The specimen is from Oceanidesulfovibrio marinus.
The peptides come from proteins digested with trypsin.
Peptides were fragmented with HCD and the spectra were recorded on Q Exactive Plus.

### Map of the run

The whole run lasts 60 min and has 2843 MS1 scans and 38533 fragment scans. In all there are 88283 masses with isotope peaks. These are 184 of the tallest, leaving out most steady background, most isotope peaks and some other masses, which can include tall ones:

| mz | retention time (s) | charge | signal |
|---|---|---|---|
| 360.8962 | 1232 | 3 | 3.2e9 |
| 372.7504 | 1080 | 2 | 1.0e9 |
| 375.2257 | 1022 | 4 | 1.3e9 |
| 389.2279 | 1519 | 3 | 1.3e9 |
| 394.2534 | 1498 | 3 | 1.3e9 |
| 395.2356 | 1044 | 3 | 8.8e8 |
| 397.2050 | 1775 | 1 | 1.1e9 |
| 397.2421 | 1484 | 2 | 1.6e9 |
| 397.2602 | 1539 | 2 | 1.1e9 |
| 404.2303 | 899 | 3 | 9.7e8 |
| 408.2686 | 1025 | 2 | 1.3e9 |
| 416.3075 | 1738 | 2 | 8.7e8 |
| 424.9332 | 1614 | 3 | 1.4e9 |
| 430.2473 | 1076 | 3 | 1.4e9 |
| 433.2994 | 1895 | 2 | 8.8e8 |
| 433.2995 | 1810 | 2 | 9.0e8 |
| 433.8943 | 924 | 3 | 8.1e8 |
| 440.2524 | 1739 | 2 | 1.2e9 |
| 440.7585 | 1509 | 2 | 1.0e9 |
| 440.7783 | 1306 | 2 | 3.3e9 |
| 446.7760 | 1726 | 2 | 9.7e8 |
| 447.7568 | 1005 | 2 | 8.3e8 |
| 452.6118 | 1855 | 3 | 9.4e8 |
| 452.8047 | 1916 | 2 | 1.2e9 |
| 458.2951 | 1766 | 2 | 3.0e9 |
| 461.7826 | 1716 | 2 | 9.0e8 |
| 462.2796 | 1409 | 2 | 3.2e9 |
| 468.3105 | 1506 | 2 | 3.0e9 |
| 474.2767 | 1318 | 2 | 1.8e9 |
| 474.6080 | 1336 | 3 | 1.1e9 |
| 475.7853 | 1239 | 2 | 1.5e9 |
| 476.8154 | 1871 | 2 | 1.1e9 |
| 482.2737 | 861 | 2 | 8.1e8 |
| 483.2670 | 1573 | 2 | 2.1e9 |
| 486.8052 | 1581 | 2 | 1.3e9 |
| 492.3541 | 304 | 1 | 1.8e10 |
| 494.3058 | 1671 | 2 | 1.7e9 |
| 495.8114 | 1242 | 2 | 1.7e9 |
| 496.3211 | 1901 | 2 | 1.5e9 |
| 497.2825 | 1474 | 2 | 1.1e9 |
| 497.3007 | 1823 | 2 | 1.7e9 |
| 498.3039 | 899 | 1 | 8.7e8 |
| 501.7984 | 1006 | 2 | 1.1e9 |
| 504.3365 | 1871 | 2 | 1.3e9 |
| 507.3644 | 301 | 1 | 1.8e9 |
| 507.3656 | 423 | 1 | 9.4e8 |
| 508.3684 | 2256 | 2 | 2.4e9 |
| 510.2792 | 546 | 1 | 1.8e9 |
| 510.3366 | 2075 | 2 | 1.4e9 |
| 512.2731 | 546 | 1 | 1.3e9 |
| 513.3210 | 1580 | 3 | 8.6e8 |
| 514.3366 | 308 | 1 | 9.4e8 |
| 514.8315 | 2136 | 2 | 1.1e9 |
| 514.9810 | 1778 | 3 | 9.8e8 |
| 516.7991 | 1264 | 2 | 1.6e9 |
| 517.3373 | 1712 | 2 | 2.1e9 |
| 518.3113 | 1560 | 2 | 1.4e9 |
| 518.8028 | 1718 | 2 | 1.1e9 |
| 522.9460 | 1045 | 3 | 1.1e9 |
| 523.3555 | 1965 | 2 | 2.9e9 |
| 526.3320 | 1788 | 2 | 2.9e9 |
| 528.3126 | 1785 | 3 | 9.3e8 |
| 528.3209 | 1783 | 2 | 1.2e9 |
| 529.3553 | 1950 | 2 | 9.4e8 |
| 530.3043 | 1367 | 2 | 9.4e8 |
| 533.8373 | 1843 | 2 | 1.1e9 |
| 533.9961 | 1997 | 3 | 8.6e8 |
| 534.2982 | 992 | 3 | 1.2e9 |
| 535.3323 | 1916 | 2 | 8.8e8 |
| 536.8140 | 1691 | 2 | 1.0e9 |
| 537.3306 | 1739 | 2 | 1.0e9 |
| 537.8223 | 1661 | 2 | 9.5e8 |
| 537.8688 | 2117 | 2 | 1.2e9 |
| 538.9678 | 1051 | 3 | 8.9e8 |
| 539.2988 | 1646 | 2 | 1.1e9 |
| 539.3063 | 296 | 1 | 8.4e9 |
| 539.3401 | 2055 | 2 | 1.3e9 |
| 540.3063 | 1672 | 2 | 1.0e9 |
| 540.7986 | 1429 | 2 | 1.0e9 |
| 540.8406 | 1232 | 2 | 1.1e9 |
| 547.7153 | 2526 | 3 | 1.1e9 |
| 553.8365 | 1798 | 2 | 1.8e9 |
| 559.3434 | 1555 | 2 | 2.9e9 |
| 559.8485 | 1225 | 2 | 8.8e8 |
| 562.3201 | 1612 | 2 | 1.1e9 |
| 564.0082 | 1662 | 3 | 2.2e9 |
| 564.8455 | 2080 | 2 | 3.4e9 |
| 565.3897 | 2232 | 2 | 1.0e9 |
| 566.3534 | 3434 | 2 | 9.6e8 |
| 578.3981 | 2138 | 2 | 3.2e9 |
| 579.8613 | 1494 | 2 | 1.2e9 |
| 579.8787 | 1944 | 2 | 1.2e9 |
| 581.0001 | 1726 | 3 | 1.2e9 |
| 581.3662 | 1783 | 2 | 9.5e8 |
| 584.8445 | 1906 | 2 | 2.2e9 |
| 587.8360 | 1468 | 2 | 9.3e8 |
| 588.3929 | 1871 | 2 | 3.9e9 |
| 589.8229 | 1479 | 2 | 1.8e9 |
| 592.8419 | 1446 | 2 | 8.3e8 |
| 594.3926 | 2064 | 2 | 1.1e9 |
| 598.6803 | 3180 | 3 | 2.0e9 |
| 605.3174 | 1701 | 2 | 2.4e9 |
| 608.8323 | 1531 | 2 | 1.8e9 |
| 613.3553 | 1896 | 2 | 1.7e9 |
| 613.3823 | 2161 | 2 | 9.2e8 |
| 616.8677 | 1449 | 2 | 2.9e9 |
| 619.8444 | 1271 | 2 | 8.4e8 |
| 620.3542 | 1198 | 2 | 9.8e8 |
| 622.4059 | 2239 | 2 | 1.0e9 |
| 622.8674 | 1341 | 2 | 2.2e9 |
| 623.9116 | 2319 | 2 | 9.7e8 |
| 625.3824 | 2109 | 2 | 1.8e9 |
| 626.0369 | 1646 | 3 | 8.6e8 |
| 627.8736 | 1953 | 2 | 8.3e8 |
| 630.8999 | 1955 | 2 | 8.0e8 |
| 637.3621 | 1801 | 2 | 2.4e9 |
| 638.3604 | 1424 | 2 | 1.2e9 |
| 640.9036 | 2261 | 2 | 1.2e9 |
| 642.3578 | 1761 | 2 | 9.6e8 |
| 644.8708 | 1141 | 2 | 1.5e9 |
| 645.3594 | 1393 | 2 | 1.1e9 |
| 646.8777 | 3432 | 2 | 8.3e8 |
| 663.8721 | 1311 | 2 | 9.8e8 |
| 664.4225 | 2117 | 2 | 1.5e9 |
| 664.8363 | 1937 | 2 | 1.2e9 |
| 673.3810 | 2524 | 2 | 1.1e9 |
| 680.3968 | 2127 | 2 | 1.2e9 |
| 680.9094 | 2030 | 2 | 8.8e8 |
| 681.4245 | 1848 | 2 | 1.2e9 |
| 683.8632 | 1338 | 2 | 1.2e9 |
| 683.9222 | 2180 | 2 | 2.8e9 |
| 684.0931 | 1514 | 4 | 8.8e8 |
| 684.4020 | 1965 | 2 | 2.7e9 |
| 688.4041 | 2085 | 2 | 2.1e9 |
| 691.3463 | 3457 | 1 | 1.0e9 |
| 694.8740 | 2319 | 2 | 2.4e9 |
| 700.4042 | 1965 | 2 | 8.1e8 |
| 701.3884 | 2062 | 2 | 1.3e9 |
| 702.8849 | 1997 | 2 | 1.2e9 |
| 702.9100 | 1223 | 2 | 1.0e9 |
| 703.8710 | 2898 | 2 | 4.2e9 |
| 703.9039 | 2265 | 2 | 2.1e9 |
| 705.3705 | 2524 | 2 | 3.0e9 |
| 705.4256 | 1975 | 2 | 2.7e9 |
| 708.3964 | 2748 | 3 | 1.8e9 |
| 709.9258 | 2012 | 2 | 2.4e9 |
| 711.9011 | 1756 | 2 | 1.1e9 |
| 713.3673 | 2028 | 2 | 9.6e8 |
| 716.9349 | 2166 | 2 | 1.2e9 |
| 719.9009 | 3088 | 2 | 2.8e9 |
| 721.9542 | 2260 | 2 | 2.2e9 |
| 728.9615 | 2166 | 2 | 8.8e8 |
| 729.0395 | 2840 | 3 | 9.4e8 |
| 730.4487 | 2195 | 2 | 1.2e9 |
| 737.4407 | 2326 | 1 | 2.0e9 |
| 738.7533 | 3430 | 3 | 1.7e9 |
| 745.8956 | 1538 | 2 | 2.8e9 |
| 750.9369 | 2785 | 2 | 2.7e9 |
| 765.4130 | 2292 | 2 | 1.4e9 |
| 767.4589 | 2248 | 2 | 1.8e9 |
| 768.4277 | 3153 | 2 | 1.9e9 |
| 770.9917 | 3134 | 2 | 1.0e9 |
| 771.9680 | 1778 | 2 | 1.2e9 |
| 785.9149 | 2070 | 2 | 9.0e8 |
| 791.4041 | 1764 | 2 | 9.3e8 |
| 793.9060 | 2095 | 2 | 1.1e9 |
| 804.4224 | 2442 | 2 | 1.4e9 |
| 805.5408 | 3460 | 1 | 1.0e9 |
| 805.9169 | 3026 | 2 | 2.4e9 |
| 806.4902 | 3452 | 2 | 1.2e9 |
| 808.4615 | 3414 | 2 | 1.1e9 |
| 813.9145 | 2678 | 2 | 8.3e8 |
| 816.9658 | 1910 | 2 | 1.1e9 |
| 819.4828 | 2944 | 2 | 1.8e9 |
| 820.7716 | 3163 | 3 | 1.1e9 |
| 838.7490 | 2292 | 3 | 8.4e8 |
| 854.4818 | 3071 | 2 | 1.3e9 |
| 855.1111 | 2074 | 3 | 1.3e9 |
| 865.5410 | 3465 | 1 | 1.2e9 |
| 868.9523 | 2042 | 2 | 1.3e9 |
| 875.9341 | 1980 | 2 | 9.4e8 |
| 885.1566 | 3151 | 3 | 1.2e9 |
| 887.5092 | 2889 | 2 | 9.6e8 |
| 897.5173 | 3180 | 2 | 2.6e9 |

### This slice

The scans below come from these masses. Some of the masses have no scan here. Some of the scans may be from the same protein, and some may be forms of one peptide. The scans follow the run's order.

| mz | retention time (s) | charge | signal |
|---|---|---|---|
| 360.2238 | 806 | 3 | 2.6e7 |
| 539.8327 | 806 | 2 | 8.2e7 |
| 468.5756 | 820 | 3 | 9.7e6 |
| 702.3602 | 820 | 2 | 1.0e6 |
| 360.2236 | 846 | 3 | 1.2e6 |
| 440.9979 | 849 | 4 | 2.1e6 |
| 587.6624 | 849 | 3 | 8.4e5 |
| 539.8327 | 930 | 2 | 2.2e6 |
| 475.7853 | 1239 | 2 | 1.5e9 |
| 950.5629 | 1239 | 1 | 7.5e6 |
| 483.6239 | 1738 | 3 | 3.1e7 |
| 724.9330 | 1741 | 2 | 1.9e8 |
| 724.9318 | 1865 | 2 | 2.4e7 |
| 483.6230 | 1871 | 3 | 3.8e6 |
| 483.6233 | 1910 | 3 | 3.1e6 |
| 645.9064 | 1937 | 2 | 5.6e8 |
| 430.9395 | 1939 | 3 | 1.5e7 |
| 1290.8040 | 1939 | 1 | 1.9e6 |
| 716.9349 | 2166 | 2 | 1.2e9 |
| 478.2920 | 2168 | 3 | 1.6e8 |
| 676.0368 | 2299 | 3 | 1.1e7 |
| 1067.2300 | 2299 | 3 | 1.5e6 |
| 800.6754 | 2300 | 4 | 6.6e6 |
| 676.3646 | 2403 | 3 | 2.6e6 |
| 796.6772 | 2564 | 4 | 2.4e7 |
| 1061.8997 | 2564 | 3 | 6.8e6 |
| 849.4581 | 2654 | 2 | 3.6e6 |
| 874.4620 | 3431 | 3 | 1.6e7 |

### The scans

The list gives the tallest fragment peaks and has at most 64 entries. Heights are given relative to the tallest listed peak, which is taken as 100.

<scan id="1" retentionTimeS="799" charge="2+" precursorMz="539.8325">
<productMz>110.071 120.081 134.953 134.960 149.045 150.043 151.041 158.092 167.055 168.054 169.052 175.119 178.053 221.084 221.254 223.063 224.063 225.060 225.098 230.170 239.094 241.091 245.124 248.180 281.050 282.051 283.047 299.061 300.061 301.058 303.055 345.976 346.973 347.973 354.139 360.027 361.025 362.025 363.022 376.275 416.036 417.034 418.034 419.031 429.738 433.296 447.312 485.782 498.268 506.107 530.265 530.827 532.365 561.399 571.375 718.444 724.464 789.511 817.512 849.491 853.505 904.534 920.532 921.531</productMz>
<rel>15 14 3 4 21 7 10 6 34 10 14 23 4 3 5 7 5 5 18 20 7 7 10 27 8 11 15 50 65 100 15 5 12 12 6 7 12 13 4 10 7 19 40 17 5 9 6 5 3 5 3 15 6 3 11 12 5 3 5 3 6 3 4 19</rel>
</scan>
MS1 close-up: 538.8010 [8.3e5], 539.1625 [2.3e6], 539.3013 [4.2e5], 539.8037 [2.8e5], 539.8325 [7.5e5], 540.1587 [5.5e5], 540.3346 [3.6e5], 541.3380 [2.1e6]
Sequence: (tmt)-KGGVFVSR
Est. probability: 35%
Lower-ranked matches: K(tmt)GGVFVSR (prob. 35%)
Fragment assignments, taking the likeliest candidate: 175.119 y1+, 571.375 b4+, 718.444 b5+, 817.512 b6+, 158.092 y1-NH3+, 245.124 y2-NH3+, 530.827 p-H2O++, 120.081 F immonium, 230.170 tag ion

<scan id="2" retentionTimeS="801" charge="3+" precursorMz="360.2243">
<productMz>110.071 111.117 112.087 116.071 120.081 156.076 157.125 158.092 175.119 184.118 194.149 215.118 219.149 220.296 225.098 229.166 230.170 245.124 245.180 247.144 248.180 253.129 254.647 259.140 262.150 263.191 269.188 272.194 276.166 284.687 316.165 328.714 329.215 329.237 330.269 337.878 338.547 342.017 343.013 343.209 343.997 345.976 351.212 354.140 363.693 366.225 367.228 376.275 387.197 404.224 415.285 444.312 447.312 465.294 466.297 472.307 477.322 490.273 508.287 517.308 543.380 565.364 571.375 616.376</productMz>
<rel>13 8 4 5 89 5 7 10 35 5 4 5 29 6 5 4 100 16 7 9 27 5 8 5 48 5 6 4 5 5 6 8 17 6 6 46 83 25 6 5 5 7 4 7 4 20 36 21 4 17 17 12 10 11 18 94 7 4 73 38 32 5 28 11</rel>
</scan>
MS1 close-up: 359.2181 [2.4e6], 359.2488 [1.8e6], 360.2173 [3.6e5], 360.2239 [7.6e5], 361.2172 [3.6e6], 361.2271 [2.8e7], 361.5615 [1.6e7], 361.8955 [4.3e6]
Sequence: K(tmt)GGVFVSR
Est. probability: 70%
Lower-ranked matches: n/a
Fragment assignments: 175.119 y1+, 262.150 y2+, 508.287 y4+, 254.647 y4++, 415.285 b2+, 472.307 b3+, 571.375 b4+, 158.092 y1-NH3+, 245.124 y2-NH3+, 343.209 y3-H2O+, 490.273 y4-H2O+, 351.212 b5-NH3++, 330.269 a1+, 444.312 a3+, 543.380 a4+, 112.087 R-NH3 immonium, 120.081 F immonium, 230.170 tag ion

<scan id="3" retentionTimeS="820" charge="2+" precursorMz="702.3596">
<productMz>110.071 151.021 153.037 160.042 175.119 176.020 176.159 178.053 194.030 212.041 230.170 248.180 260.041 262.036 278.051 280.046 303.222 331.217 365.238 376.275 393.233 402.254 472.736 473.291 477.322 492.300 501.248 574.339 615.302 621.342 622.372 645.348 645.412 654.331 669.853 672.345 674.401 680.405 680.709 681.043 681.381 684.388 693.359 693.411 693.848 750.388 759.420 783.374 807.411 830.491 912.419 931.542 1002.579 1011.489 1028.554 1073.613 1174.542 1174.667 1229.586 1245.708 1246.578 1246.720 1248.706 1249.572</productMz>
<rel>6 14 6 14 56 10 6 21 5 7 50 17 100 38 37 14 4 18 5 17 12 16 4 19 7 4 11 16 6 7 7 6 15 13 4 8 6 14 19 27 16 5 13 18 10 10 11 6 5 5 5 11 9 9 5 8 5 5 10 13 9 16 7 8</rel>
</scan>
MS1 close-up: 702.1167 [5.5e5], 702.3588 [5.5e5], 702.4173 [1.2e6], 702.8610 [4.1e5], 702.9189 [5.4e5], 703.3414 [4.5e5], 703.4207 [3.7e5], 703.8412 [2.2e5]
Sequence: (tmt)-YVEEGHGIDR
Est. probability: 99%
Lower-ranked matches: n/a
Fragment assignments: 175.119 y1+, 654.331 y6+, 783.374 y7+, 912.419 y8+, 1011.489 y9+, 393.233 b1+, 492.300 b2+, 621.342 b3+, 750.388 b4+, 807.411 b5+, 472.736 b6++, 501.248 b7++, 1229.586 b9+, 615.302 b9++, 365.238 a1+, 693.359 p-H2O++, 693.848 p-NH3++, 110.071 H immonium, 230.170 tag ion
Likely also present: (tmt)-TAATQGPATK(tmt) (2+), giving 376.275 y1+, 402.254 b2+, 473.291 b3+, 477.322 y2+, 574.339 b4+, 645.412 y4+, 759.420 b6+, 830.491 y6+, 931.542 y7+, 1002.579 y8+, 1028.554 b9+, 1073.613 y9+

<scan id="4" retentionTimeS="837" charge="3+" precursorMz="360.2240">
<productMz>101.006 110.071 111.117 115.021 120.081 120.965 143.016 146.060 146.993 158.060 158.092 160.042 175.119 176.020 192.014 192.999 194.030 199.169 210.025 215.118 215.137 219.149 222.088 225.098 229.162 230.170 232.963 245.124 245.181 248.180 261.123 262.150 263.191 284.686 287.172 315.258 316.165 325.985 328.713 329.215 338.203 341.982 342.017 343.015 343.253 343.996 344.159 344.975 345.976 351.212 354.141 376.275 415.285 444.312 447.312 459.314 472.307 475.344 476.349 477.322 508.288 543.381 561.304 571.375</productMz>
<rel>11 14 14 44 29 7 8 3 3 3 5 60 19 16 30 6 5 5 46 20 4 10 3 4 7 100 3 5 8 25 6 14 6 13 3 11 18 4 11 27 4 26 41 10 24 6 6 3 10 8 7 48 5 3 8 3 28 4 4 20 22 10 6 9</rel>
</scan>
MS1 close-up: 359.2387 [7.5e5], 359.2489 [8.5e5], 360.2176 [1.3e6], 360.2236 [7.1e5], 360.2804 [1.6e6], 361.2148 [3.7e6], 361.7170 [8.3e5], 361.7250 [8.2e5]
Sequence: K(tmt)GGVFVSR
Est. probability: 70%
Lower-ranked matches: n/a
Fragment assignments: 175.119 y1+, 262.150 y2+, 508.288 y4+, 415.285 b2+, 472.307 b3+, 571.375 b4+, 158.092 y1-NH3+, 245.124 y2-NH3+, 351.212 b5-NH3++, 444.312 a3+, 543.381 a4+, 120.081 F immonium, 230.170 tag ion

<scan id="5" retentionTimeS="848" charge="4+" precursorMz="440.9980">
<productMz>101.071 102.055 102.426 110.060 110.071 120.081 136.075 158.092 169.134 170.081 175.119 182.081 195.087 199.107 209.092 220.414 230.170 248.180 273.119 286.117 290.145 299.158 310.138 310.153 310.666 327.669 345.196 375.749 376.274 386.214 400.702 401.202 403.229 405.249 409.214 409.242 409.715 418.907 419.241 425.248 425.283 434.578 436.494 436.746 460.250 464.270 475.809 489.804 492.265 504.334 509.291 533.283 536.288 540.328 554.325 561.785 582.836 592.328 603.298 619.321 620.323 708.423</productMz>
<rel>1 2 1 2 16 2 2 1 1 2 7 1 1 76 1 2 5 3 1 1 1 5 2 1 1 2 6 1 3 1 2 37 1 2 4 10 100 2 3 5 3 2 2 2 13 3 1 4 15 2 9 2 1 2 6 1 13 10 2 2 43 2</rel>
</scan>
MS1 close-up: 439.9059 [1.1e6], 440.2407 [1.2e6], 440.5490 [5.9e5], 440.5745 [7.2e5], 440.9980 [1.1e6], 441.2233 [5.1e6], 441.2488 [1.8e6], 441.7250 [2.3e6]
Sequence: (tmt)-K(tmt)YVEEGHGIDR
Est. probability: 99%
Lower-ranked matches: n/a
Fragment assignments: 175.119 y1+, 290.145 y2+, 403.229 y3+, 460.250 y4+, 299.158 y5++, 327.669 y6++, 375.749 b2++, 425.283 b3++, 489.804 b4++, 554.325 b5++, 582.836 b6++, 434.578 b7+++, 158.092 y1-NH3+, 273.119 y2-NH3+, 436.494 p-H2O++++, 102.055 E immonium, 110.071 H immonium, 136.075 Y immonium, 230.170 tag ion, 436.746 p-H2O++++ isotope

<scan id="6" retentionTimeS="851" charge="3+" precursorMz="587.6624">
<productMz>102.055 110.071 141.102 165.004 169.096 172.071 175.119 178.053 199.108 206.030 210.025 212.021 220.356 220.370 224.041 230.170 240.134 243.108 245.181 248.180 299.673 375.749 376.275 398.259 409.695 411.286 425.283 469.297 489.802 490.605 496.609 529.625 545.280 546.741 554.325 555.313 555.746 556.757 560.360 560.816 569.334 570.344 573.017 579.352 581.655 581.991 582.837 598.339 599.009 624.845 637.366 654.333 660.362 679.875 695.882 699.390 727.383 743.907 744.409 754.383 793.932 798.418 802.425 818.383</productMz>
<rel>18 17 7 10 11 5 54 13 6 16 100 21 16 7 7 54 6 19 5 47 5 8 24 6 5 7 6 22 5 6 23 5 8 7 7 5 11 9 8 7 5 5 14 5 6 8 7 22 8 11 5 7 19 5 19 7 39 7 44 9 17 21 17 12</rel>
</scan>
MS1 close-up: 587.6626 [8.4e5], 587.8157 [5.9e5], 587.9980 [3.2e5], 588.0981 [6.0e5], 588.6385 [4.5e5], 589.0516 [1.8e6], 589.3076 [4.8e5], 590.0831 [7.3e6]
The same neutral mass as scan 5, at another charge and at about the same time. The peaks in common include scan 5's b2++, b3++, b4++, b5++, b6++ and y1+.
Sequence: (tmt)-K(tmt)YVEEGHGIDR
Est. probability: 99%
Lower-ranked matches: n/a
Fragment assignments: 175.119 y1+, 654.333 y6+, 375.749 b2++, 425.283 b3++, 489.802 b4++, 554.325 b5++, 582.837 b6++, 679.875 b8++, 793.932 b10++, 581.655 p-H2O+++, 102.055 E immonium, 110.071 H immonium, 230.170 tag ion, 581.991 p-H2O+++ isotope

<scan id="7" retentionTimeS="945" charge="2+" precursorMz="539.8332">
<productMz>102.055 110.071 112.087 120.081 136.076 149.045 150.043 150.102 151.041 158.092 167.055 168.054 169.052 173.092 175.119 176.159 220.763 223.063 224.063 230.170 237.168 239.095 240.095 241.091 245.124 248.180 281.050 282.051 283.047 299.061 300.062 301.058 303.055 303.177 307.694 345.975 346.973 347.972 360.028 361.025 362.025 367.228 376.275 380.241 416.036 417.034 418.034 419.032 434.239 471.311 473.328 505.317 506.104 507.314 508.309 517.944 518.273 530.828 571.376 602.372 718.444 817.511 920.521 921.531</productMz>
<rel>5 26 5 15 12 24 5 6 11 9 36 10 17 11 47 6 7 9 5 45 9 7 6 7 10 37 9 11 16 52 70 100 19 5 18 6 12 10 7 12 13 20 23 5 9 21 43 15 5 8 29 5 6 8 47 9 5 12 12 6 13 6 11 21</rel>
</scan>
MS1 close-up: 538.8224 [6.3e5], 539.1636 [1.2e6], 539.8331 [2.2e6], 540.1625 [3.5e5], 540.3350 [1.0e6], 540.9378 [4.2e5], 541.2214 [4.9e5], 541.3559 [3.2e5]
Sequence: (tmt)-KGGVFVSR
Est. probability: 40%
Lower-ranked matches: K(tmt)GGVFVSR (prob. 30%)
Fragment assignments, taking the likeliest candidate: 175.119 y1+, 571.376 b4+, 718.444 b5+, 817.511 b6+, 158.092 y1-NH3+, 245.124 y2-NH3+, 530.828 p-H2O++, 112.087 R-NH3 immonium, 120.081 F immonium, 230.170 tag ion

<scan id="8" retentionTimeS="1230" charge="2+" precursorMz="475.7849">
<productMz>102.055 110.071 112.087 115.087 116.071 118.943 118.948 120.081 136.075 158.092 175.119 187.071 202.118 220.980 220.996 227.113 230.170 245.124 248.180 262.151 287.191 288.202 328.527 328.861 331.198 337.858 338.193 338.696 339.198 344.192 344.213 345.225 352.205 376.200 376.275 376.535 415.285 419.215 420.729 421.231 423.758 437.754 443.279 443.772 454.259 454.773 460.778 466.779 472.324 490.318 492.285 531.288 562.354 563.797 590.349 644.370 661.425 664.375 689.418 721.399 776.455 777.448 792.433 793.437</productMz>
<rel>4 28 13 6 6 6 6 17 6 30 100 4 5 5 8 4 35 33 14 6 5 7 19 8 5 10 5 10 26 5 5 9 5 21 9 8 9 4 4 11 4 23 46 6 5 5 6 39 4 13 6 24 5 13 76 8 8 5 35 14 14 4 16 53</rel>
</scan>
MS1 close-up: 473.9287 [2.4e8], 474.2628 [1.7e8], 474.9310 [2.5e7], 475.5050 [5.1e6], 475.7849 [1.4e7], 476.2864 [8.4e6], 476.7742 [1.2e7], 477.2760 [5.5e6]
Sequence: (tmt)-GGVFVSR
Est. probability: 98%
Lower-ranked matches: n/a
Fragment assignments: 175.119 y1+, 262.151 y2+, 664.375 y6+, 287.191 b1+, 344.213 b2+, 443.279 b3+, 590.349 b4+, 689.418 b5+, 776.455 b6+, 158.092 y1-NH3+, 245.124 y2-NH3+, 344.192 y3-NH3+, 415.285 a3+, 562.354 a4+, 661.425 a5+, 466.779 p-H2O++, 112.087 R-NH3 immonium, 120.081 F immonium, 230.170 tag ion

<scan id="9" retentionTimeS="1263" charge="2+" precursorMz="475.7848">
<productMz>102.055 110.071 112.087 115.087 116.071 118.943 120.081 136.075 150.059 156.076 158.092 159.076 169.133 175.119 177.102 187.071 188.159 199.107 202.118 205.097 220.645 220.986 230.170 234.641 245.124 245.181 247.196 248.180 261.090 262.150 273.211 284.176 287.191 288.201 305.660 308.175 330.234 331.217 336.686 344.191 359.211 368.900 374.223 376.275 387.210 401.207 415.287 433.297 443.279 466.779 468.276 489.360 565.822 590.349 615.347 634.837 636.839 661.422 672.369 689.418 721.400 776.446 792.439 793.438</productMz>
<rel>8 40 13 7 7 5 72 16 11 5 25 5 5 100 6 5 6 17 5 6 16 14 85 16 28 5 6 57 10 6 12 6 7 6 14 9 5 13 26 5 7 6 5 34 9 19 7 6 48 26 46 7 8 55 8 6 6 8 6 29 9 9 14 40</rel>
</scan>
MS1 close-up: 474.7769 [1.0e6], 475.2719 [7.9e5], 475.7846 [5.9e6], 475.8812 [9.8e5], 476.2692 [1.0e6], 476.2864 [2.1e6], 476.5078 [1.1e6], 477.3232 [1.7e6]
The same precursor as scan 8. Shared peaks include scan 8's b1+, b3+, b4+, b5+, b6+, y1+ and y2+.
Sequence: (tmt)-GGVFVSR
Est. probability: 98%
Lower-ranked matches: n/a
Fragment assignments: 175.119 y1+, 262.150 y2+, 287.191 b1+, 443.279 b3+, 590.349 b4+, 689.418 b5+, 776.446 b6+, 158.092 y1-NH3+, 245.124 y2-NH3+, 344.191 y3-NH3+, 415.287 a3+, 661.422 a5+, 466.779 p-H2O++, 112.087 R-NH3 immonium, 120.081 F immonium, 230.170 tag ion

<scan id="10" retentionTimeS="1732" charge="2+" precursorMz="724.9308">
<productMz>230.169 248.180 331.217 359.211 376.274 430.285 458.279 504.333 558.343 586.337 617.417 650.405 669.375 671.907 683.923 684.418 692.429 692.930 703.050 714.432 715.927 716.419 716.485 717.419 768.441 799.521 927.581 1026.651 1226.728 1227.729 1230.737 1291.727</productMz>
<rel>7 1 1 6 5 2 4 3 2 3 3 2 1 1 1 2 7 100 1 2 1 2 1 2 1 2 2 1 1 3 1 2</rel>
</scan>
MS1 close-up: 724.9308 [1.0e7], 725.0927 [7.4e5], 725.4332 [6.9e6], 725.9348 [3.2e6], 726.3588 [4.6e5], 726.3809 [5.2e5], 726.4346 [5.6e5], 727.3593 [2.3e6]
Sequence: (tmt)-EVQM(ox)VLQK(tmt)
Est. probability: 99%
Lower-ranked matches: n/a
Fragment assignments: 376.274 y1+, 504.333 y2+, 617.417 y3+, 716.485 y4+, 359.211 b1+, 458.279 b2+, 586.337 b3+, 799.521 y5-CH4SO+, 927.581 y6-CH4SO+, 1026.651 y7-CH4SO+, 669.375 b4-CH4SO+, 768.441 b5-CH4SO+, 331.217 a1+, 430.285 a2+, 558.343 a3+, 692.930 p-CH4SO++, 715.927 p-H2O++, 716.419 p-NH3++, 230.169 tag ion

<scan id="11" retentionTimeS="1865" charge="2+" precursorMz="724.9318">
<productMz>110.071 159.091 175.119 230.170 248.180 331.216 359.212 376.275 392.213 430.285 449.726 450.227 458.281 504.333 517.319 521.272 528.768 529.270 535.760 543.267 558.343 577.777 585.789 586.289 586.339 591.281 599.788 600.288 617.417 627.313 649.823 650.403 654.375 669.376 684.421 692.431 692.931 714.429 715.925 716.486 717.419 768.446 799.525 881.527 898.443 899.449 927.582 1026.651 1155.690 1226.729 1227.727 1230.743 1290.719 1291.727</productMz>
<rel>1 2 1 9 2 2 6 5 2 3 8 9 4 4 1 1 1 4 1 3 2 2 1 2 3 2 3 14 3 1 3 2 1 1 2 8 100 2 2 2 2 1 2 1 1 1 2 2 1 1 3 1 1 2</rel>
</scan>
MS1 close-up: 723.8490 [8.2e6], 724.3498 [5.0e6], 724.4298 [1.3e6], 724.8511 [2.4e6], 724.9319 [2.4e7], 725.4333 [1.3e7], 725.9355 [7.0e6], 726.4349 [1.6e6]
The same precursor as scan 10, but 2 min later. Recurring here: scan 10's b1+, b2+, b3+, y1+, y2+, y3+ and y4+.
Sequence: (tmt)-EVQM(ox)VLQK(tmt)
Est. probability: 90%
Lower-ranked matches: n/a
Fragment assignments: 376.275 y1+, 504.333 y2+, 617.417 y3+, 716.486 y4+, 359.212 b1+, 458.281 b2+, 586.339 b3+, 799.525 y5-CH4SO+, 927.582 y6-CH4SO+, 1026.651 y7-CH4SO+, 669.376 b4-CH4SO+, 768.446 b5-CH4SO+, 881.527 b6-CH4SO+, 331.216 a1+, 430.285 a2+, 558.343 a3+, 692.931 p-CH4SO++, 715.925 p-H2O++, 230.170 tag ion

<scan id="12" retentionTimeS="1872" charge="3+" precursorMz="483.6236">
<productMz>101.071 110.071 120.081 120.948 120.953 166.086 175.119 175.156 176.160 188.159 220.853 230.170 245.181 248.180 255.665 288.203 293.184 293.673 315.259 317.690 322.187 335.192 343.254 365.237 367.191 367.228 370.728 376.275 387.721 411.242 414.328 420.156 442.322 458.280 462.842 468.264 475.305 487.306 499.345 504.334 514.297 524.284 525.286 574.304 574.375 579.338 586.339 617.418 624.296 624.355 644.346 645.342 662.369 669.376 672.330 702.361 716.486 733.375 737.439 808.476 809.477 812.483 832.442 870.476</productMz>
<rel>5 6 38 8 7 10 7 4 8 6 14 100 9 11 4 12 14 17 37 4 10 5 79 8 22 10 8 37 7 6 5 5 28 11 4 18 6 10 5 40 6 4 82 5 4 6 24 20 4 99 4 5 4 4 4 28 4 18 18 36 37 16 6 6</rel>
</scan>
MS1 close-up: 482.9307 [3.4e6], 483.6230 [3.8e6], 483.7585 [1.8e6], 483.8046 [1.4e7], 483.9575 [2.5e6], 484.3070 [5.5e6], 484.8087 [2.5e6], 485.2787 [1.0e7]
Same neutral mass as scan 11, at another charge and at about the same time. The peaks in common include that scan's b2+, b3+, y1+, y2+, y3+ and y4+.
Sequence: (tmt)-EVQM(ox)VLQK(tmt)
Est. probability: 99%
Lower-ranked matches: n/a
Fragment assignments: 376.275 y1+, 504.334 y2+, 617.418 y3+, 716.486 y4+, 458.280 b2+, 586.339 b3+, 733.375 b4+, 832.442 b5+, 487.306 y2-NH3+, 669.376 b4-CH4SO+, 101.071 Q immonium, 230.170 tag ion

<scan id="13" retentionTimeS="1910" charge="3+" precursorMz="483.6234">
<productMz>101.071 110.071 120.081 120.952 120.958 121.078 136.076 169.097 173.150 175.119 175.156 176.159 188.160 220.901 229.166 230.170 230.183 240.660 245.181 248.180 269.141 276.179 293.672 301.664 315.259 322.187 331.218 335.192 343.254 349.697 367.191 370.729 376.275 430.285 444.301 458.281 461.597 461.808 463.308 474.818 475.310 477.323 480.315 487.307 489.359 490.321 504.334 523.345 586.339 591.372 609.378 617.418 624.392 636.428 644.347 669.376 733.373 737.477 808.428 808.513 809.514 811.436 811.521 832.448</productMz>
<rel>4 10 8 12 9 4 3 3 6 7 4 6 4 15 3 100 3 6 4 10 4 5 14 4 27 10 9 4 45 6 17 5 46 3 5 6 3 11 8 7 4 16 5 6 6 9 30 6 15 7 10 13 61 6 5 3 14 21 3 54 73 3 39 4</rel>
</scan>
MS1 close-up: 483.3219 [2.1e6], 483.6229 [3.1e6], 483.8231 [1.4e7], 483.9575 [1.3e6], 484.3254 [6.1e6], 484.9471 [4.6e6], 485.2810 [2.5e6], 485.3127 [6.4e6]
The same precursor as scan 12. The peaks in common include scan 12's b2+, b3+, b4+, b5+, y1+, y2+ and y3+.
Sequence: (tmt)-EVQM(ox)VLQK(tmt)
Est. probability: 99%
Lower-ranked matches: n/a
Fragment assignments: 376.275 y1+, 504.334 y2+, 617.418 y3+, 458.281 b2+, 586.339 b3+, 733.373 b4+, 832.448 b5+, 487.307 y2-NH3+, 669.376 b4-CH4SO+, 331.218 a1+, 430.285 a2+, 101.071 Q immonium, 230.170 tag ion

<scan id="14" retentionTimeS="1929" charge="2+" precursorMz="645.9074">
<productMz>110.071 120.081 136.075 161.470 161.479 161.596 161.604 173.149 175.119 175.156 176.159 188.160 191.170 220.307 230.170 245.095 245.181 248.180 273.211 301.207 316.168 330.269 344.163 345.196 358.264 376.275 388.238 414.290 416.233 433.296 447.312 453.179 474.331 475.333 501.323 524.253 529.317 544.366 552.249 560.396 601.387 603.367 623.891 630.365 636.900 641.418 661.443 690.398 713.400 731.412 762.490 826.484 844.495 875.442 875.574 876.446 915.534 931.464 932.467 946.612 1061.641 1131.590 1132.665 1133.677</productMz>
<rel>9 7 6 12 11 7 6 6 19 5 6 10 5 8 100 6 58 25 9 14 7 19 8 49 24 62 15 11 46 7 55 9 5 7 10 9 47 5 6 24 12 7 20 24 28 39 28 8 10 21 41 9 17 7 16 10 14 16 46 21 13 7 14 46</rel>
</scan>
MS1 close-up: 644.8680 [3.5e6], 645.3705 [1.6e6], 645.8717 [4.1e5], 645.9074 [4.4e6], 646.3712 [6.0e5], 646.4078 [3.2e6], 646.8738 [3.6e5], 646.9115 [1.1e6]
Sequence: (tmt)-DALTTIAK(tmt)
Est. probability: 99%
Lower-ranked matches: n/a
Fragment assignments: 376.275 y1+, 447.312 y2+, 560.396 y3+, 661.443 y4+, 762.490 y5+, 875.574 y6+, 946.612 y7+, 345.196 b1+, 416.233 b2+, 529.317 b3+, 630.365 b4+, 731.412 b5+, 844.495 b6+, 915.534 b7+, 358.264 y1-H2O+, 713.400 b5-H2O+, 826.484 b6-H2O+, 388.238 a2+, 501.323 a3+, 636.900 p-H2O++, 230.170 tag ion

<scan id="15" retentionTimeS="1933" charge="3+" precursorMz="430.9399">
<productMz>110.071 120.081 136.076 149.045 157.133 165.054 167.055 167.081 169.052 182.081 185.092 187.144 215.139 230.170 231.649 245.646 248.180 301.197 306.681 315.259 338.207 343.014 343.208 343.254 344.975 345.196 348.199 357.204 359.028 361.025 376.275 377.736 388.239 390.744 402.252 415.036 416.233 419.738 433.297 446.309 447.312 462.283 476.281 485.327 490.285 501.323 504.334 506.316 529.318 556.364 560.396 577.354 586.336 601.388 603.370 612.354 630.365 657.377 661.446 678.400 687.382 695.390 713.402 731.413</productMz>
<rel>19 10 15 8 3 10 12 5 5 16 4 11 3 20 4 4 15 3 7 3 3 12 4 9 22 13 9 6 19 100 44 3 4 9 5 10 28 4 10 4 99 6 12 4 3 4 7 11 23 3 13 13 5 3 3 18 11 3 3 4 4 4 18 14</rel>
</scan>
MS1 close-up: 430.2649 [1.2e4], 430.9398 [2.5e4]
The same neutral mass as scan 14, in a different charge state and at about the same time. The peaks in common include that scan's b2+, b3+, b4+, b5+, y1+, y2+, y3+ and y4+.
Sequence: (tmt)-DALTTIAK(tmt)
Est. probability: 99%
Lower-ranked matches: n/a
Fragment assignments: 376.275 y1+, 447.312 y2+, 560.396 y3+, 661.446 y4+, 345.196 b1+, 416.233 b2+, 529.318 b3+, 630.365 b4+, 731.413 b5+, 612.354 b4-H2O+, 713.402 b5-H2O+, 388.239 a2+, 501.323 a3+, 230.170 tag ion

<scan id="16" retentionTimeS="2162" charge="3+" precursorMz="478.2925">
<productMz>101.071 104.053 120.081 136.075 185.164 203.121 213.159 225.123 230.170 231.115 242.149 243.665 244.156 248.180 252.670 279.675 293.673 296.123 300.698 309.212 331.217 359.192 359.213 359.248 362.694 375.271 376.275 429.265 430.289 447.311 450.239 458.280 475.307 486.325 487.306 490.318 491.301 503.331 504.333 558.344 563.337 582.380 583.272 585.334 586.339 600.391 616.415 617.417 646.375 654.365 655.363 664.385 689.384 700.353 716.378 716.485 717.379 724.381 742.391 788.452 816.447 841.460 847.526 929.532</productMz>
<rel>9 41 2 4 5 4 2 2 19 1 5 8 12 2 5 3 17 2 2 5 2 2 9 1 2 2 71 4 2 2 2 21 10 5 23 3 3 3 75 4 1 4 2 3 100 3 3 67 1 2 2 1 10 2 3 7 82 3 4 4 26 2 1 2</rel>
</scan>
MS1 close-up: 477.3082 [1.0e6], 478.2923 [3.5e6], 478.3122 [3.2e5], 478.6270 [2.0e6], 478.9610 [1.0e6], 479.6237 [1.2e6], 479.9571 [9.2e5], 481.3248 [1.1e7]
Relative to scan 10, the neutral mass is about 15.99 Da lighter. Recurring here: that scan's b1+, b2+, b3+, y1+, y2+, y3+ and y4+.
Sequence: (tmt)-EVQMVLQK(tmt)
Est. probability: 99%
Lower-ranked matches: n/a
Fragment assignments: 376.275 y1+, 504.333 y2+, 252.670 y2++, 617.417 y3+, 309.212 y3++, 716.485 y4+, 847.526 y5+, 359.213 b1+, 458.280 b2+, 586.339 b3+, 717.379 b4+, 816.447 b5+, 929.532 b6+, 359.248 y1-NH3+, 486.325 y2-H2O+, 487.306 y2-NH3+, 244.156 y2-NH3++, 600.391 y3-NH3+, 300.698 y3-NH3++, 700.353 b4-NH3+, 331.217 a1+, 430.289 a2+, 558.344 a3+, 689.384 a4+, 788.452 a5+, 185.164 internal VL-CO, 203.121 internal MV-CO, 213.159 internal VL, 231.115 internal MV, 242.149 internal LQ, 101.071 Q immonium, 104.053 M immonium, 230.170 tag ion

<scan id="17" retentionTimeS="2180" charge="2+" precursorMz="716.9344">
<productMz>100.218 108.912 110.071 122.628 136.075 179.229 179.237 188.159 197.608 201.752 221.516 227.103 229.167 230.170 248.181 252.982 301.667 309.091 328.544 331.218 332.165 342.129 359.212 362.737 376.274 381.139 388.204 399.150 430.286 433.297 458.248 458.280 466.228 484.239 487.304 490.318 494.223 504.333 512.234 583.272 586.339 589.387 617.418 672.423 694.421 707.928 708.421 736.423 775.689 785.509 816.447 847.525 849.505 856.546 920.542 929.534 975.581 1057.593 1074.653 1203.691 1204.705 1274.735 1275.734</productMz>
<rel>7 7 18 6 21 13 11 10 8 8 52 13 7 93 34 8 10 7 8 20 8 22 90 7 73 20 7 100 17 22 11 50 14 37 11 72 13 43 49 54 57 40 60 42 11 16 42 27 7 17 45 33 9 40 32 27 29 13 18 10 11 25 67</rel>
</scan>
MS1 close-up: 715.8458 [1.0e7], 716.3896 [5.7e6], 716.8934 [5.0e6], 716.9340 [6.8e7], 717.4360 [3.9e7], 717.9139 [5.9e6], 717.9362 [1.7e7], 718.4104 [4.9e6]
Same neutral mass as scan 16, in a different charge state and at about the same time. Shared peaks include scan 16's b2+, b3+, b5+, b6+, y1+, y2+, y3+ and y5+.
Sequence: (tmt)-EVQMVLQK(tmt)
Est. probability: 99%
Lower-ranked matches: n/a
Fragment assignments: 376.274 y1+, 504.333 y2+, 617.418 y3+, 847.525 y5+, 975.581 y6+, 1074.653 y7+, 359.212 b1+, 458.280 b2+, 586.339 b3+, 816.447 b5+, 929.534 b6+, 1057.593 b7+, 487.304 y2-NH3+, 331.218 a1+, 430.286 a2+, 707.928 p-H2O++, 708.421 p-NH3++, 230.170 tag ion

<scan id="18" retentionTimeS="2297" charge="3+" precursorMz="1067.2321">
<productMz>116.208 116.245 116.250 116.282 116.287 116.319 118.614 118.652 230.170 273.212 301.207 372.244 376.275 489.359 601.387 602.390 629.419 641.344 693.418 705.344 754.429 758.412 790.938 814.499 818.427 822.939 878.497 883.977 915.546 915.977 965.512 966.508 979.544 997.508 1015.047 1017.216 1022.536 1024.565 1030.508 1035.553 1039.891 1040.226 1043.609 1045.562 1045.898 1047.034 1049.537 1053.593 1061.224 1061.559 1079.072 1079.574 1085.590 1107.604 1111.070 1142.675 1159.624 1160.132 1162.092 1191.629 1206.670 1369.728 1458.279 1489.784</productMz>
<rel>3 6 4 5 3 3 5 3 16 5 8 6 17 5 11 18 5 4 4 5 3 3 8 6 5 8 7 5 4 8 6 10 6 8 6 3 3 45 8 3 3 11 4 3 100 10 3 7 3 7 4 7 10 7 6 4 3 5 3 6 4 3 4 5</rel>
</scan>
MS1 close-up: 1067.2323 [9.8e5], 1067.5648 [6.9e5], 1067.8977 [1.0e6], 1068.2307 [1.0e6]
Sequence: (tmt)-AAGM(ox)ELPDK(tmt)QEWYVQTGQGM(ox)LK(tmt)
Est. probability: 99%
Lower-ranked matches: n/a
Fragment assignments: 376.275 y1+, 489.359 y2+, 693.418 y4+, 878.497 y6+, 979.544 y7+, 1107.604 y8+, 1206.670 y9+, 1369.728 y10+, 1085.590 y14++, 1191.629 y16++, 301.207 b1+, 372.244 b2+, 705.344 b5+, 818.427 b6+, 1030.508 b8+, 758.412 b10++, 822.939 b11++, 915.977 b12++, 997.508 b13++, 1047.034 b14++, 1111.070 b15++, 629.419 y4-CH4SO+, 814.499 y6-CH4SO+, 915.546 y7-CH4SO+, 1043.609 y8-CH4SO+, 1142.675 y9-CH4SO+, 1053.593 y14-CH4SO++, 1159.624 y16-CH4SO++, 641.344 b5-CH4SO+, 754.429 b6-CH4SO+, 966.508 b8-CH4SO+, 273.212 a1+, 1045.898 p-CH4SO+++, 1061.224 p-H2O+++, 1061.559 p-NH3+++, 230.170 tag ion, 1160.132 y16-CH4SO++ isotope

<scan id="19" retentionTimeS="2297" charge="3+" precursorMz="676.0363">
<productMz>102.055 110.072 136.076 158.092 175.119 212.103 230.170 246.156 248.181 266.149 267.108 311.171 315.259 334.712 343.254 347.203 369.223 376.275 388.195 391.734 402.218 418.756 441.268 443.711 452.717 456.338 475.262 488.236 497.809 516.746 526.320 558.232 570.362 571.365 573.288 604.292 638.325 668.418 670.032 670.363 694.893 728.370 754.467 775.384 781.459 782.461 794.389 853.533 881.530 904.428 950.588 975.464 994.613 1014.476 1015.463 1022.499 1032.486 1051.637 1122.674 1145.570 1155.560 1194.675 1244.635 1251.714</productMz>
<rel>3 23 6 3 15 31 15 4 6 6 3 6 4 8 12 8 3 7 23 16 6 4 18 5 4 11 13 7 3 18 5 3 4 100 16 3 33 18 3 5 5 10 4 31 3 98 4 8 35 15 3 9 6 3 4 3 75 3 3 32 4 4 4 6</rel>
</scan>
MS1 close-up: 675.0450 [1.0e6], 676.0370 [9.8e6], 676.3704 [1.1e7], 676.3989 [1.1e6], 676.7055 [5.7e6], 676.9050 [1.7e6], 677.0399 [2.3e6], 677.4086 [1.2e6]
Sequence: (tmt)-ILDPNVLGAEHYQTAR
Est. probability: 99%
Lower-ranked matches: n/a
Fragment assignments: 175.119 y1+, 246.156 y2+, 347.203 y3+, 475.262 y4+, 638.325 y5+, 775.384 y6+, 388.195 y6++, 904.428 y7+, 452.717 y7++, 975.464 y8+, 488.236 y8++, 1032.486 y9+, 516.746 y9++, 1145.570 y10+, 573.288 y10++, 1244.635 y11+, 728.370 y13++, 343.254 b1+, 456.338 b2+, 571.365 b3+, 668.418 b4+, 782.461 b5+, 881.530 b6+, 994.613 b7+, 1051.637 b8+, 1122.674 b9+, 1251.714 b10+, 694.893 b11++, 158.092 y1-NH3+, 443.711 y7-H2O++, 1014.476 y9-H2O+, 1015.463 y9-NH3+, 315.259 a1+, 754.467 a5+, 853.533 a6+, 670.032 p-H2O+++, 670.363 p-NH3+++, 212.103 internal PN, 267.108 internal EH, 311.171 internal PNV, 558.232 internal EHYQ, 102.055 E immonium, 110.072 H immonium, 136.076 Y immonium, 230.170 tag ion

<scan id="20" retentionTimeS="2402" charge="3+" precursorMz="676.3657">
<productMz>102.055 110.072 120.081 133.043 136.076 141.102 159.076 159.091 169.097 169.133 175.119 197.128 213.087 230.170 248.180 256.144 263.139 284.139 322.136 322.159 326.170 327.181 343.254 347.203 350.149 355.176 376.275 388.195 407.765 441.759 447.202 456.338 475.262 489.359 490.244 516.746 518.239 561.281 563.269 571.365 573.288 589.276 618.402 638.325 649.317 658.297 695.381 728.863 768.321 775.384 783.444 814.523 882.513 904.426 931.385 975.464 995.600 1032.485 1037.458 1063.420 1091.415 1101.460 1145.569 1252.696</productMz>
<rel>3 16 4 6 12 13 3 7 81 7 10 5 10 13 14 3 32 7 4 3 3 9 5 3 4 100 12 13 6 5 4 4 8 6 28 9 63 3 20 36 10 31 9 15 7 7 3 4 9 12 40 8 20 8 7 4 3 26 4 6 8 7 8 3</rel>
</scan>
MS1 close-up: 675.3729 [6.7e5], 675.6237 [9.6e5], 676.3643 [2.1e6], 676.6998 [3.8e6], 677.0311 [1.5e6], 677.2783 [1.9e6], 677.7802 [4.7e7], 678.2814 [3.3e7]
Relative to scan 19, this peptide measures about 0.99 Da heavier. Shared peaks include that scan's y6+, y6++, y7+, y8+, y9+, y9++, y10+ and y10++. Shifted by that mass, divided by the ion's charge: that scan's b5+ to 783.444, b6+ to 882.513, b7+ to 995.600, b10+ to 1252.696, b11++ to 695.381.
Sequence: (tmt)-ILDPN(deam)VLGAEHYQTAR
Est. probability: 98%
Lower-ranked matches: n/a
Fragment assignments: 175.119 y1+, 347.203 y3+, 475.262 y4+, 638.325 y5+, 775.384 y6+, 388.195 y6++, 904.426 y7+, 975.464 y8+, 1032.485 y9+, 516.746 y9++, 1145.569 y10+, 573.288 y10++, 728.863 y13++, 343.254 b1+, 456.338 b2+, 571.365 b3+, 783.444 b5+, 882.513 b6+, 995.600 b7+, 1252.696 b10+, 695.381 b11++, 326.170 internal LDP, 102.055 E immonium, 110.072 H immonium, 136.076 Y immonium, 230.170 tag ion

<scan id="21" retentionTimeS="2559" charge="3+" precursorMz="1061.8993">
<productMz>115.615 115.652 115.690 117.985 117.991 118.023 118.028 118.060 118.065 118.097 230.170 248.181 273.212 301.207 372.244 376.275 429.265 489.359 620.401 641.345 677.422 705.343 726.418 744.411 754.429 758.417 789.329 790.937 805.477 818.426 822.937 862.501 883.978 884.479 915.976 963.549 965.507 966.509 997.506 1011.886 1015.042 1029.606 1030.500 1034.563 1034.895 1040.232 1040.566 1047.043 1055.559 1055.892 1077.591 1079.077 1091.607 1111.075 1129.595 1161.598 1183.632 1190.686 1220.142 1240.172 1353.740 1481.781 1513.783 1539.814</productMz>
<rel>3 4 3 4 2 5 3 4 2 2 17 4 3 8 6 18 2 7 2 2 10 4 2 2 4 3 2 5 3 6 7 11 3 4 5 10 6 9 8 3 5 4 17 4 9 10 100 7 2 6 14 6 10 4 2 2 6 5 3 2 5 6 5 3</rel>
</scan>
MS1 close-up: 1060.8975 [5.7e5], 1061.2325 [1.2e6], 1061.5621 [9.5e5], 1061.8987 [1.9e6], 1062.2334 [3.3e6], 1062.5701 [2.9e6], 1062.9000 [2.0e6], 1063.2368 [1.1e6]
Compared with scan 18, this peptide measures about 16.00 Da lighter. Shared peaks include scan 18's b10++, b11++, b12++, b13++, b14++, b15++, y1+ and y2+. Moved by the same mass: scan 18's y4+ to 677.422, y6+ to 862.501, y7+ to 963.549, y8+ to 1091.607, y9+ to 1190.686.
Sequence: (tmt)-AAGM(ox)ELPDK(tmt)QEWYVQTGQGMLK(tmt)
Est. probability: 99%
Lower-ranked matches: n/a
Fragment assignments: 376.275 y1+, 489.359 y2+, 620.401 y3+, 677.422 y4+, 805.477 y5+, 862.501 y6+, 963.549 y7+, 1091.607 y8+, 1190.686 y9+, 1353.740 y10+, 1539.814 y11+, 1077.591 y14++, 1183.632 y16++, 1240.172 y17++, 301.207 b1+, 372.244 b2+, 429.265 b3+, 705.343 b5+, 818.426 b6+, 1030.500 b8+, 758.417 b10++, 822.937 b11++, 915.976 b12++, 997.506 b13++, 1047.043 b14++, 1111.075 b15++, 1161.598 b16++, 641.345 b5-CH4SO+, 754.429 b6-CH4SO+, 966.509 b8-CH4SO+, 273.212 a1+, 1040.566 p-CH4SO+++, 1055.892 p-H2O+++, 230.170 tag ion

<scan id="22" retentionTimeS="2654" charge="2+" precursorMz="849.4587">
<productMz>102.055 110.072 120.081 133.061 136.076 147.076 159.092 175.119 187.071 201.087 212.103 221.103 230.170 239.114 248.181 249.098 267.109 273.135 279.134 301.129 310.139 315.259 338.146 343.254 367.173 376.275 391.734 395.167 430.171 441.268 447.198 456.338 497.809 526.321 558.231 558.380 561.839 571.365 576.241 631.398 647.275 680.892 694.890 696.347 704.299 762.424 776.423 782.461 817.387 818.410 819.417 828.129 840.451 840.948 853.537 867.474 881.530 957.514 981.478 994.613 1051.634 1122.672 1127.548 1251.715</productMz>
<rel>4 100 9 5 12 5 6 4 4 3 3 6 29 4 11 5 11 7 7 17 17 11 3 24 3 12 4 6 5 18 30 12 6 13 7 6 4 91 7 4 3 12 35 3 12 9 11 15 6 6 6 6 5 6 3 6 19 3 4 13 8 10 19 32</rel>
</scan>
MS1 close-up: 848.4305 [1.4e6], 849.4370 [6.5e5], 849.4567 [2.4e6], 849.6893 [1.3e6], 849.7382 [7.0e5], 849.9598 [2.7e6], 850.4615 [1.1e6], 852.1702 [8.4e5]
Relative to scan 19, the neutral mass is about 328.18 Da lighter. The peaks in common include that scan's b3+, b5+, b6+, b7+, b8+, b9+, b10+ and b11++. Shifted by that mass: that scan's y4+ to 147.076 (y1+ here), y5+ to 310.139 (y2+ here), y6+ to 447.198 (y3+ here), y7+ to 576.241 (y4+ here), y8+ to 647.275 (y5+ here).
Sequence: (tmt)-ILDPNVLGAEHYQ
Est. probability: 99%
Lower-ranked matches: n/a
Fragment assignments: 147.076 y1+, 310.139 y2+, 447.198 y3+, 576.241 y4+, 647.275 y5+, 704.299 y6+, 817.387 y7+, 1127.548 y10+, 343.254 b1+, 456.338 b2+, 571.365 b3+, 782.461 b5+, 881.530 b6+, 994.613 b7+, 1051.634 b8+, 1122.672 b9+, 1251.715 b10+, 694.890 b11++, 776.423 b12++, 430.171 y3-NH3+, 558.231 y4-H2O+, 315.259 a1+, 853.537 a6+, 840.451 p-H2O++, 840.948 p-NH3++, 201.087 internal AE, 212.103 internal PN, 239.114 internal EH-CO, 249.098 internal EH-H2O, 267.109 internal EH, 273.135 internal HY-CO, 301.129 internal HY, 338.146 internal AEH, 395.167 internal GAEH, 102.055 E immonium, 110.072 H immonium, 136.076 Y immonium, 230.170 tag ion

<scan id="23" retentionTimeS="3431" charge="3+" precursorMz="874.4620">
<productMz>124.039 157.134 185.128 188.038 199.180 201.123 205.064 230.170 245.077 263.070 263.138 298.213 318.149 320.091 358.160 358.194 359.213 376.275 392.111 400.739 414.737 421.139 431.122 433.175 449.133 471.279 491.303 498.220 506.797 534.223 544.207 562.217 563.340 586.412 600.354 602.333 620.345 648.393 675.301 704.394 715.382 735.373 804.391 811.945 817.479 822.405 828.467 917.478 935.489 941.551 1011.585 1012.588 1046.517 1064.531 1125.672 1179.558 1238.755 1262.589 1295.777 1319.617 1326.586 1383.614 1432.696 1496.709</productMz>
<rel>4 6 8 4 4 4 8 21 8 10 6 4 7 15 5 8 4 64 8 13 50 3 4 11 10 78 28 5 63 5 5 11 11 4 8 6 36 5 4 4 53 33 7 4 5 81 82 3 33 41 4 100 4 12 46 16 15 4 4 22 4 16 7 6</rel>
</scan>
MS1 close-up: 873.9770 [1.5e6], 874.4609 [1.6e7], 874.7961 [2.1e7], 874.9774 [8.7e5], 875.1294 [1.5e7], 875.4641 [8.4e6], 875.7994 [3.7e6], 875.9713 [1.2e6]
Sequence: (tmt)-ELQDIIAILGM(ox)DELSDEDK(tmt)
Est. probability: 99%
Lower-ranked matches: n/a
Fragment assignments: 376.275 y1+, 491.303 y2+, 620.345 y3+, 735.373 y4+, 822.405 y5+, 935.489 y6+, 1064.531 y7+, 1179.558 y8+, 1326.586 y9+, 1383.614 y10+, 1496.709 y11+, 359.213 b1+, 600.354 b3+, 715.382 b4+, 828.467 b5+, 941.551 b6+, 1012.588 b7+, 1125.672 b8+, 1238.755 b9+, 1295.777 b10+, 602.333 y3-H2O+, 804.391 y5-H2O+, 917.478 y6-H2O+, 1046.517 y7-H2O+, 1262.589 y9-CH4SO+, 1319.617 y10-CH4SO+, 1432.696 y11-CH4SO+, 157.134 internal IA-CO, 185.128 internal IA, 201.123 internal LS, 205.064 internal GM(ox), 245.077 internal DE, 263.070 internal M(ox)D, 298.213 internal IIA, 318.149 internal LGM(ox), 320.091 internal GM(ox)D, 358.160 internal DEL, 392.111 internal M(ox)DE, 433.175 internal LGM(ox)D, 449.133 internal GM(ox)DE, 230.170 tag ion

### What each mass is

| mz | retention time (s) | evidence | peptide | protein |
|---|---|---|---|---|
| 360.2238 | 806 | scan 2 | K(tmt)GGVFVSR (uncertain) | Tungsten ABC transporter substrate-binding protein (A0A6P1ZKL6), if the peptide is right |
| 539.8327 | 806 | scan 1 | (tmt)-KGGVFVSR (only a guess) | Tungsten ABC transporter substrate-binding protein (A0A6P1ZKL6), if the peptide is right |
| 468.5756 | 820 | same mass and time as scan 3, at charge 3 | (tmt)-YVEEGHGIDR | Tungsten ABC transporter substrate-binding protein (A0A6P1ZKL6) |
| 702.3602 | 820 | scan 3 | (tmt)-YVEEGHGIDR | Tungsten ABC transporter substrate-binding protein (A0A6P1ZKL6) |
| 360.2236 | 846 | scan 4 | K(tmt)GGVFVSR (uncertain) | Tungsten ABC transporter substrate-binding protein (A0A6P1ZKL6), if the peptide is right |
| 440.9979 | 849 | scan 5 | (tmt)-K(tmt)YVEEGHGIDR | Tungsten ABC transporter substrate-binding protein (A0A6P1ZKL6) |
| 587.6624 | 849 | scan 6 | (tmt)-K(tmt)YVEEGHGIDR | Tungsten ABC transporter substrate-binding protein (A0A6P1ZKL6) |
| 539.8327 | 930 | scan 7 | (tmt)-KGGVFVSR (only a guess) | Tungsten ABC transporter substrate-binding protein (A0A6P1ZKL6), if the peptide is right |
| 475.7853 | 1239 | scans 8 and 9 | (tmt)-GGVFVSR | Tungsten ABC transporter substrate-binding protein (A0A6P1ZKL6) |
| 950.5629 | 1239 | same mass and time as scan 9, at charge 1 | (tmt)-GGVFVSR | Tungsten ABC transporter substrate-binding protein (A0A6P1ZKL6) |
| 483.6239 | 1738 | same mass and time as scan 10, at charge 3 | (tmt)-EVQM(ox)VLQK(tmt) | atpD |
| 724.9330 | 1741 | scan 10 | (tmt)-EVQM(ox)VLQK(tmt) | atpD |
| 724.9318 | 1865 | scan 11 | (tmt)-EVQM(ox)VLQK(tmt) | atpD |
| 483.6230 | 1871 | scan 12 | (tmt)-EVQM(ox)VLQK(tmt) | atpD |
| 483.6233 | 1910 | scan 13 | (tmt)-EVQM(ox)VLQK(tmt) | atpD |
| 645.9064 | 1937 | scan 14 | (tmt)-DALTTIAK(tmt) | Tungsten ABC transporter substrate-binding protein (A0A6P1ZKL6) |
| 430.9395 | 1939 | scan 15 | (tmt)-DALTTIAK(tmt) | Tungsten ABC transporter substrate-binding protein (A0A6P1ZKL6) |
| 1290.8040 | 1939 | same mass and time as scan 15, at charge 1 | (tmt)-DALTTIAK(tmt) | Tungsten ABC transporter substrate-binding protein (A0A6P1ZKL6) |
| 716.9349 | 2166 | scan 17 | (tmt)-EVQMVLQK(tmt) | atpD |
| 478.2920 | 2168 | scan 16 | (tmt)-EVQMVLQK(tmt) | atpD |
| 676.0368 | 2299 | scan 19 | (tmt)-ILDPNVLGAEHYQTAR | atpD |
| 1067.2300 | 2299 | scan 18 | (tmt)-AAGM(ox)ELPDK(tmt)QEWYVQTGQGM(ox)LK(tmt) | Tungsten ABC transporter substrate-binding protein (A0A6P1ZKL6) |
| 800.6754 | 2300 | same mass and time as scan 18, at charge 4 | (tmt)-AAGM(ox)ELPDK(tmt)QEWYVQTGQGM(ox)LK(tmt) | Tungsten ABC transporter substrate-binding protein (A0A6P1ZKL6) |
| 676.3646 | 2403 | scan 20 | (tmt)-ILDPN(deam)VLGAEHYQTAR | atpD |
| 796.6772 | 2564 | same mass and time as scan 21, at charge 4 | (tmt)-AAGM(ox)ELPDK(tmt)QEWYVQTGQGMLK(tmt) | Tungsten ABC transporter substrate-binding protein (A0A6P1ZKL6) |
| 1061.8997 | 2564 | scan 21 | (tmt)-AAGM(ox)ELPDK(tmt)QEWYVQTGQGMLK(tmt) | Tungsten ABC transporter substrate-binding protein (A0A6P1ZKL6) |
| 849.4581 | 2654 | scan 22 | (tmt)-ILDPNVLGAEHYQ | atpD |
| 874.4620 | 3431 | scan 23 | (tmt)-ELQDIIAILGM(ox)DELSDEDK(tmt) | atpD |

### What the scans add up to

- Scans 3, 5, 6, 8, 9, 14, 15, 18 and 21: 5 peptides of Tungsten ABC transporter substrate-binding protein (DQK91_04890, A0A6P1ZKL6). These scans cover residues 89-99, 126-133, 135-141 and 157-178 of its 274 residues. Scans 1, 2, 4 and 7 may belong here too.
- Scans 10, 11, 12, 13, 16, 17, 19, 20, 22 and 23: 4 peptides of ATP synthase subunit beta (atpD, A0A6P1ZNR4). These scans cover residues 351-374 and 377-395 of its 471 residues.